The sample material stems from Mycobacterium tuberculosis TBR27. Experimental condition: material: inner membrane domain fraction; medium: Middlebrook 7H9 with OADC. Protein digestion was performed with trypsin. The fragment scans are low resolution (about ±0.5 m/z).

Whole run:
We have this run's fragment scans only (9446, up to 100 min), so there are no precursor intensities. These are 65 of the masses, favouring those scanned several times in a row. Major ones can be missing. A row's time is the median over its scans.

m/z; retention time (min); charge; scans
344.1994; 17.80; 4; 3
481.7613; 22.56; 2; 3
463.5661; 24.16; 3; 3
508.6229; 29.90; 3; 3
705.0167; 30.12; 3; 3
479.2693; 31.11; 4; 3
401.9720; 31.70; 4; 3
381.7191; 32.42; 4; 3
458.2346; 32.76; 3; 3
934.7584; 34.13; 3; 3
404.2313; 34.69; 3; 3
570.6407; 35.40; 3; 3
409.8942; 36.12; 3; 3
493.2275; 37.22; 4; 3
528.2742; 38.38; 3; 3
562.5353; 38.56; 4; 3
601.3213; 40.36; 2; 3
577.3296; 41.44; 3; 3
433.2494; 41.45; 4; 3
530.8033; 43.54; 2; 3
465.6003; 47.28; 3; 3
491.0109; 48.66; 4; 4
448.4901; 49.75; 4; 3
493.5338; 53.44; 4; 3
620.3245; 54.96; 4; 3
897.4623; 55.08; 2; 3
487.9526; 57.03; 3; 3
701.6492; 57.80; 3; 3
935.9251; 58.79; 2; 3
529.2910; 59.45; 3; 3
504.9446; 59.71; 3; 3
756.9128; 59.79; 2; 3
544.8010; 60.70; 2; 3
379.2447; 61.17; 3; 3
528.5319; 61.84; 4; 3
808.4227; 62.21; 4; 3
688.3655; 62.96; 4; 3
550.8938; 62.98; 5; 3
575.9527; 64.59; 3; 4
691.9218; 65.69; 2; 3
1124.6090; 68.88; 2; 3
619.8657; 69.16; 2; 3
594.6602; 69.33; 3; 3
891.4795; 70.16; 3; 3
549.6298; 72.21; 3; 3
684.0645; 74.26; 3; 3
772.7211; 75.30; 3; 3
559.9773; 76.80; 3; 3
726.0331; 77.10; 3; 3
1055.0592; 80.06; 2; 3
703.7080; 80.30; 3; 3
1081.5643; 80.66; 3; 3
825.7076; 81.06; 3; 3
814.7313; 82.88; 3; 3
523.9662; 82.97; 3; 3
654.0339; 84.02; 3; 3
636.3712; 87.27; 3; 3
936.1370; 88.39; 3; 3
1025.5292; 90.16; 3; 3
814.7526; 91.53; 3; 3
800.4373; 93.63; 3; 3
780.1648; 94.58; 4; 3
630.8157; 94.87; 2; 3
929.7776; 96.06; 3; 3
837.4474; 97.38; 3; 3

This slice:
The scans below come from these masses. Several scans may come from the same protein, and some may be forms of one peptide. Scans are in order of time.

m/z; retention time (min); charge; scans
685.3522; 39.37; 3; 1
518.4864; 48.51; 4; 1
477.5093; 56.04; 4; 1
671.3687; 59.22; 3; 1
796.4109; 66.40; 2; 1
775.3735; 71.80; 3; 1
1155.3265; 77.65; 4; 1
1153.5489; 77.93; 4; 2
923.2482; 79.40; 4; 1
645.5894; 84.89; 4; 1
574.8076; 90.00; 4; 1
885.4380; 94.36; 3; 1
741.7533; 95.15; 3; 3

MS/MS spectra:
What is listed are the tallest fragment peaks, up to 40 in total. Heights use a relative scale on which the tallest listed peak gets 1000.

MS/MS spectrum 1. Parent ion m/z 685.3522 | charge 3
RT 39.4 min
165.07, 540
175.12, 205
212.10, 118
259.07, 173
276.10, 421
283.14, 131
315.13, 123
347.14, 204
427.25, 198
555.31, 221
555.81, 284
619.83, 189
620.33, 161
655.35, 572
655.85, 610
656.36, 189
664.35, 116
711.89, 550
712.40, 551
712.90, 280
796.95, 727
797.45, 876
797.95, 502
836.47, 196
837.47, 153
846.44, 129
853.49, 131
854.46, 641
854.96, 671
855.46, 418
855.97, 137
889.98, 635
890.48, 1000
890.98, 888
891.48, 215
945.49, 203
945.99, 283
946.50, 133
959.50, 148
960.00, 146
Matched peaks:
* 175.12 = y1
* 853.49 = y8
* 427.25 = y8^2+
* 555.31 = y11^2+
* 619.83 = y12^2+
* 655.35 = y13^2+
* 711.89 = y14^2+
* 796.95 = y16^2+
* 854.46 = y17^2+
* 889.98 = y18^2+
* 276.10 = b2
* 347.14 = b3
* 945.49 = b9
* 836.47 = y8-NH3
* 259.07 = b2-NH3
Assignment: M(+15.99)QADGLIAENAAPAGTPVRR [fairly confident]

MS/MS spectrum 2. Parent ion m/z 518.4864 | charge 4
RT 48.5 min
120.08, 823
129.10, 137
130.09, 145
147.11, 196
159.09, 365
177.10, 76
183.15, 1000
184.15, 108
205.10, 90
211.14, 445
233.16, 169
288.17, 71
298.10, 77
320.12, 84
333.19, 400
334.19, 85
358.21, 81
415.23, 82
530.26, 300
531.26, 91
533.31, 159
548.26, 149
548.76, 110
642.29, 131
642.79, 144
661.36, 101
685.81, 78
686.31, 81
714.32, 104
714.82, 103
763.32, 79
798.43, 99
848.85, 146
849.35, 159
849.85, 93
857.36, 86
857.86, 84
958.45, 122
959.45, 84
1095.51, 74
Matched peaks:
* 147.11 = y1
* 333.19 = y2
* 533.31 = y4
* 661.36 = y5
* 798.43 = y6
* 958.45 = y7
* 685.81 = y11^2+
* 714.32 = y12^2+
* 857.36 = y15^2+
* 211.14 = b2
* 358.21 = b3
* 415.23 = b4
* 530.26 = b5
* 129.10 = y1-H2O
* 130.09 = y1-NH3
* 763.32 = y13-NH3^2+
* 183.15 = a2
* 548.26 = y8^2+ or b11-H2O^2+
* 642.29 = y10^2+ or b17^3+
* 848.85 = y15-NH3^2+ or y15-H2O^2+
* 120.08 = imm F
* 159.09 = imm W
* 531.26 = b5 iso1
* 959.45 = y7 iso1
Assignment: PLFGDNGSGMHC(+57.02)HQSLWK [fairly confident]

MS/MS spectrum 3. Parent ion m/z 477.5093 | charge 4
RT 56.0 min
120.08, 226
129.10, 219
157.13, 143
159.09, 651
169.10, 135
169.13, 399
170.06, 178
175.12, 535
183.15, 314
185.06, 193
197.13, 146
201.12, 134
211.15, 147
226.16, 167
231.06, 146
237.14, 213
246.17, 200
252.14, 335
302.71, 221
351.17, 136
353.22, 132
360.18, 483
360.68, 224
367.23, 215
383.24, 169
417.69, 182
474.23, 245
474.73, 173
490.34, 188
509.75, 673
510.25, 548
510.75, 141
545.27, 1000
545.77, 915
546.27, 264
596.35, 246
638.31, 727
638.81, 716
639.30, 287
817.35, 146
Matched peaks:
* 175.12 = y1
* 252.14 = y4^2+
* 360.18 = y6^2+
* 417.69 = y7^2+
* 474.23 = y8^2+
* 509.75 = y9^2+
* 545.27 = y10^2+
* 638.31 = y11^2+
* 226.16 = b2
* 157.13 = y1-H2O
* 817.35 = y7-NH3
* 159.09 = imm W
Assignment: PKPVPIWAALDTDRGDR [fairly confident]

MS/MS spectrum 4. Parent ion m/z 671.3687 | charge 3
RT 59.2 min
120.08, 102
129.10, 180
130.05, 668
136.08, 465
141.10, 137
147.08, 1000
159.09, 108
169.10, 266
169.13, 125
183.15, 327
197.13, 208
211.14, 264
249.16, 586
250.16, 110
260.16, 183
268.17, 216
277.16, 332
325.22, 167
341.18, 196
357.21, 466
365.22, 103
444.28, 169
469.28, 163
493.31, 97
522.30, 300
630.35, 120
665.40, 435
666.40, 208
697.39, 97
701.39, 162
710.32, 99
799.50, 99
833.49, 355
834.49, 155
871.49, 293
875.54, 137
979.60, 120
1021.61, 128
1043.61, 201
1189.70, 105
Matched peaks:
* 147.08 = y1
* 260.16 = y2
* 357.21 = y3
* 697.39 = y7
* 1021.61 = y10
* 1189.70 = y12
* 277.16 = b2
* 710.32 = b7
* 129.10 = y1-H2O
* 249.16 = a2
* 665.40 = p-H2O^3+
* 136.08 = imm Y
Assignment: YLMGSSALPAPVKPTAAPLQ [fairly confident]

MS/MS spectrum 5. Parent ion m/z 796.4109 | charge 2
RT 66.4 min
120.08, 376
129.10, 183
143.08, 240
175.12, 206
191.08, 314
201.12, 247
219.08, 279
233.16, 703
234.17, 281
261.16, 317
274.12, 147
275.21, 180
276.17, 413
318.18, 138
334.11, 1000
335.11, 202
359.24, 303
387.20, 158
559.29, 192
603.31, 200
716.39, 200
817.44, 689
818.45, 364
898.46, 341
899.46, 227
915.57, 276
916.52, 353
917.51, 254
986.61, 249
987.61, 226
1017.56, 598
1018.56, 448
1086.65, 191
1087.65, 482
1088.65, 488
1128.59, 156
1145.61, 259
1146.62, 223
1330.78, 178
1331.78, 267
Matched peaks:
* 175.12 = y1
* 359.24 = y3
* 603.31 = y5
* 716.39 = y6
* 817.44 = y7
* 916.52 = y8
* 1017.56 = y9
* 1145.61 = y10
* 219.08 = b2
* 334.11 = b3
* 1128.59 = y10-NH3
* 201.12 = b2-H2O
* 191.08 = a2
* 818.45 = y7 iso1
* 917.51 = y8 iso1
* 1018.56 = y9 iso1
* 1146.62 = y10 iso1
Assignment: SMDLQTVTLEDALR [fairly confident]

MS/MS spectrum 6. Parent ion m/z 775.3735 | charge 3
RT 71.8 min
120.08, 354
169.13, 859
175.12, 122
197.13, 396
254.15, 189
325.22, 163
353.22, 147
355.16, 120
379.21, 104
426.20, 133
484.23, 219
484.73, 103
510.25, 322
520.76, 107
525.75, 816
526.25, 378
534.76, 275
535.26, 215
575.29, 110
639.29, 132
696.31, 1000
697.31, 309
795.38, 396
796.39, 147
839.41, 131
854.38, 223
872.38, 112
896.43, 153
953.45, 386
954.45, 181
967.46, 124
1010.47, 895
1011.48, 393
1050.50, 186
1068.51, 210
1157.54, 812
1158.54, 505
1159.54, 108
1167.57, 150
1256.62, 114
Matched peaks:
* 175.12 = y1
* 379.21 = y3
* 510.25 = y4
* 639.29 = y5
* 696.31 = y6
* 795.38 = y7
* 896.43 = y8
* 953.45 = y9
* 1010.47 = y10
* 1157.54 = y11
* 1256.62 = y12
* 197.13 = b2
* 254.15 = b3
* 353.22 = b4
* 839.41 = b8
* 967.46 = b9
* 484.23 = b9^2+
* 1068.51 = b10
* 534.76 = b10^2+
* 1167.57 = b11
* 1050.50 = b10-H2O
* 575.29 = b11-H2O^2+
* 169.13 = a2
* 325.22 = a4
* 120.08 = imm F
* 697.31 = y6 iso1
* 796.39 = y7 iso1
* 954.45 = y9 iso1
* 1011.48 = y10 iso1
* 1158.54 = y11 iso1
Assignment: PVGVFSHDQTVFGGTVGEMFGR [fairly confident]

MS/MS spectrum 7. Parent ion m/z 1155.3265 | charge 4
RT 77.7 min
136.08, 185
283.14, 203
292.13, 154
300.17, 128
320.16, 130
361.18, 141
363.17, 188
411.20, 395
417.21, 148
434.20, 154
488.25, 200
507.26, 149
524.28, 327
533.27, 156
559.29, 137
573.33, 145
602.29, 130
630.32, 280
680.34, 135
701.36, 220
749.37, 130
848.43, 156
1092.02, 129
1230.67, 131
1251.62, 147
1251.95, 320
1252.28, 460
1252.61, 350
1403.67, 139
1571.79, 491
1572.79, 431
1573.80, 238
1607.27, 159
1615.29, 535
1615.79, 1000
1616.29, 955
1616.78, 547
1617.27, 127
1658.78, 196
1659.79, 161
Matched peaks:
* 361.18 = y3
* 573.33 = y5
* 1230.67 = y11
* 1571.79 = y14
* 1615.79 = y29^2+
* 1251.95 = y34^3+
* 320.16 = b3
* 533.27 = b6
* 680.34 = b7
* 1092.02 = b31^3+
* 749.37 = b8-H2O
* 292.13 = a3
* 363.17 = a4
* 434.20 = a5 or b9^2+
* 848.43 = b9-H2O or y23^3+
* 136.08 = imm Y
Assignment: VGYAAAFSVPANQLPQTVFDDSHAGLKFDPEDTSEQLVIVGER [fairly confident]

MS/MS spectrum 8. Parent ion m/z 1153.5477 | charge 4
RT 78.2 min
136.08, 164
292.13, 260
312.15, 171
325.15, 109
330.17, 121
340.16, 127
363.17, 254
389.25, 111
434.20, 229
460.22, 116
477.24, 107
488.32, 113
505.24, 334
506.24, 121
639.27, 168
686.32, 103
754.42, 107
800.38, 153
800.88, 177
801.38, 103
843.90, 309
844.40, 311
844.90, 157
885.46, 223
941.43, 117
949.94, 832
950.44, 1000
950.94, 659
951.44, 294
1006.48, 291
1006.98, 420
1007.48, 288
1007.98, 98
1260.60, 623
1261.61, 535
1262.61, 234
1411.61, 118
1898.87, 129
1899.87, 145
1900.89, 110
Matched peaks:
* 389.25 = y3
* 488.32 = y4
* 754.42 = y6
* 885.46 = y7
* 1260.60 = y10
* 800.88 = y13^2+
* 843.90 = y14^2+
* 1898.87 = y16
* 950.44 = y16^2+
* 1006.98 = y17^2+
* 292.13 = b2
* 363.17 = b3
* 434.20 = b4
* 505.24 = b5
* 686.32 = b7-NH3
* 477.24 = a5
* 136.08 = imm Y
* 506.24 = b5 iso1
* 1261.61 = y10 iso1
* 1899.87 = y16 iso1
Assignment: YQAAAPTGPIEENLTDEDLELDTLIPDSPNQPYDMHEVITR [fairly confident]

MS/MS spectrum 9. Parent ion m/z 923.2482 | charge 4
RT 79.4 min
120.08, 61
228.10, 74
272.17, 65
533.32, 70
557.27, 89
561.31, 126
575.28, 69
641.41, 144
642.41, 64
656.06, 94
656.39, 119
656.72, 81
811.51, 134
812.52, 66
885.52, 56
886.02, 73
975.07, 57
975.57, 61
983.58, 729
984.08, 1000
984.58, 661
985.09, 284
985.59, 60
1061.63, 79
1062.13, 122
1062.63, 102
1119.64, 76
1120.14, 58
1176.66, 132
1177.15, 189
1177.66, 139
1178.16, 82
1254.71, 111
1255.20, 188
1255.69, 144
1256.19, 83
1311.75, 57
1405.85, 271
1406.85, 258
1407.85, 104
Matched peaks:
* 272.17 = y2
* 641.41 = y6
* 811.51 = y8
* 1405.85 = y14
* 886.02 = y17^2+
* 984.08 = y19^2+
* 656.39 = y19^3+
* 1061.63 = y21^2+
* 1176.66 = y23^2+
* 1254.71 = y25^2+
* 228.10 = b3-H2O
* 575.28 = b6-H2O
* 120.08 = imm F
* 642.41 = y6 iso1
* 812.52 = y8 iso1
* 1406.85 = y14 iso1
Assignment: GSTFTVSNFGALGVDDGVPVINHPEAAILGLGAIKPR [fairly confident]

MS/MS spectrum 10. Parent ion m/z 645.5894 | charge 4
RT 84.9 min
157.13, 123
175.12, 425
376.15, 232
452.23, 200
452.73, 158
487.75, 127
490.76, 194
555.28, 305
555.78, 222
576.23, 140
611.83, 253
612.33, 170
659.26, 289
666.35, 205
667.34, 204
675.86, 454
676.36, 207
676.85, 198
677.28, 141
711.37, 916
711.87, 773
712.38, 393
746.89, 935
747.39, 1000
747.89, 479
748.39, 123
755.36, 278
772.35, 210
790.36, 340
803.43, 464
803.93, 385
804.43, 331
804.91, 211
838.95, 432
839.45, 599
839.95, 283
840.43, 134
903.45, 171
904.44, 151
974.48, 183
Matched peaks:
* 175.12 = y1
* 666.35 = y5
* 490.76 = y8^2+
* 555.28 = y9^2+
* 611.83 = y10^2+
* 675.86 = y11^2+
* 711.37 = y12^2+
* 746.89 = y13^2+
* 803.43 = y14^2+
* 839.45 = y15^2+
* 376.15 = b3
* 576.23 = b5
* 790.36 = b7
* 903.45 = b8
* 452.23 = b8^2+
* 974.48 = b9
* 659.26 = b6-H2O
* 772.35 = b7-H2O
Assignment: PYDEATLLALAAQIESARPWAHR [fairly confident]

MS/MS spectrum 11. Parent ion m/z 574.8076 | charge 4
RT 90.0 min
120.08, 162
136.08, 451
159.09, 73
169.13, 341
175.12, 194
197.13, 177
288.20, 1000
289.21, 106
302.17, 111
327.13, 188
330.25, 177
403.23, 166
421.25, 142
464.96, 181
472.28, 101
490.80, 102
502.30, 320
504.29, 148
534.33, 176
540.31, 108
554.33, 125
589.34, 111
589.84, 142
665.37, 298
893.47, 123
Matched peaks:
* 175.12 = y1
* 288.20 = y2
* 472.28 = y4
* 502.30 = b4
* 554.33 = b9^2+
* 589.84 = b10^2+
* 120.08 = imm F
* 136.08 = imm Y
Assignment: LNHHFPYVVAVMTSNNALLR [fairly confident]

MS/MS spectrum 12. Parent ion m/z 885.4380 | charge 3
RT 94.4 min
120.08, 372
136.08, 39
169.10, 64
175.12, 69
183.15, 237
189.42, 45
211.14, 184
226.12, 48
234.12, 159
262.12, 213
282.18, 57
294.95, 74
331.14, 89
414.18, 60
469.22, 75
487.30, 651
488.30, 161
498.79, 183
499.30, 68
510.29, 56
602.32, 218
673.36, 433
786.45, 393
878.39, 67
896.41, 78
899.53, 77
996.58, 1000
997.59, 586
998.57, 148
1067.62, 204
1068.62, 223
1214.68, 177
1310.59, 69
Matched peaks:
* 175.12 = y1
* 487.30 = y5
* 602.32 = y6
* 673.36 = y7
* 786.45 = y8
* 899.53 = y9
* 996.58 = y10
* 498.79 = y10^2+
* 1067.62 = y11
* 1214.68 = y12
* 262.12 = b2
* 896.41 = b8
* 469.22 = y5-H2O
* 331.14 = b3-H2O
* 234.12 = a2
* 120.08 = imm F
* 136.08 = imm Y
* 488.30 = y5 iso1
* 997.59 = y10 iso1
Assignment: NFSYGLDVPAMGGMFAPLIADGALAR [fairly confident]

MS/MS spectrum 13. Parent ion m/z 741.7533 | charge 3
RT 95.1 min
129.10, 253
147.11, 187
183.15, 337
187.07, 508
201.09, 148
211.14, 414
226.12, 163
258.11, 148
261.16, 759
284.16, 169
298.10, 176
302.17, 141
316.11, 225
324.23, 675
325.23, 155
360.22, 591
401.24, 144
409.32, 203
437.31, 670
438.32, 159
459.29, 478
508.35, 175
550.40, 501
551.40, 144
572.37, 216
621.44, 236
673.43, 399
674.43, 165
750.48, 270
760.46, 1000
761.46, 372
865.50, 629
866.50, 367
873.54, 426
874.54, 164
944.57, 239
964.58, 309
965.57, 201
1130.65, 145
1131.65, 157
Matched peaks:
* 147.11 = y1
* 261.16 = y2
* 360.22 = y3
* 459.29 = y4
* 572.37 = y5
* 673.43 = y6
* 760.46 = y7
* 873.54 = y8
* 944.57 = y9
* 1130.65 = y11
* 211.14 = b2
* 324.23 = b3
* 437.31 = b4
* 550.40 = b5
* 621.44 = b6
* 750.48 = b7
* 865.50 = b8
* 964.58 = b9
* 129.10 = y1-H2O
* 183.15 = a2
* 409.32 = a4
* 438.32 = b4 iso1
* 551.40 = b5 iso1
* 674.43 = y6 iso1
* 761.46 = y7 iso1
* 866.50 = b8 iso1
* 874.54 = y8 iso1
* 965.57 = b9 iso1
Assignment: PLLIIAEDVEGEALSTLVVNK [fairly confident]

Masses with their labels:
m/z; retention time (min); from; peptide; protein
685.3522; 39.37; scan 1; M(+15.99)QADGLIAENAAPAGTPVRR; -
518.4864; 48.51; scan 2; PLFGDNGSGMHC(+57.02)HQSLWK; -
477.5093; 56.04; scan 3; PKPVPIWAALDTDRGDR; -
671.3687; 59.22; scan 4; YLMGSSALPAPVKPTAAPLQ; gltD
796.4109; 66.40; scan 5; SMDLQTVTLEDALR; -
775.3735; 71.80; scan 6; PVGVFSHDQTVFGGTVGEMFGR; -
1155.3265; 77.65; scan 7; VGYAAAFSVPANQLPQTVFDDSHAGLKFDPEDTSEQLVIVGER; -
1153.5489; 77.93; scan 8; YQAAAPTGPIEENLTDEDLELDTLIPDSPNQPYDMHEVITR; -
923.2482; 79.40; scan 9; GSTFTVSNFGALGVDDGVPVINHPEAAILGLGAIKPR; -
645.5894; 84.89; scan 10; PYDEATLLALAAQIESARPWAHR; -
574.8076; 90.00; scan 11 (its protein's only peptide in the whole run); LNHHFPYVVAVMTSNNALLR; Transmembrane protein (A0A2I7W6I9) (rests on one peptide)
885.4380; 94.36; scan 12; NFSYGLDVPAMGGMFAPLIADGALAR; -
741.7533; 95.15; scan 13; PLLIIAEDVEGEALSTLVVNK; -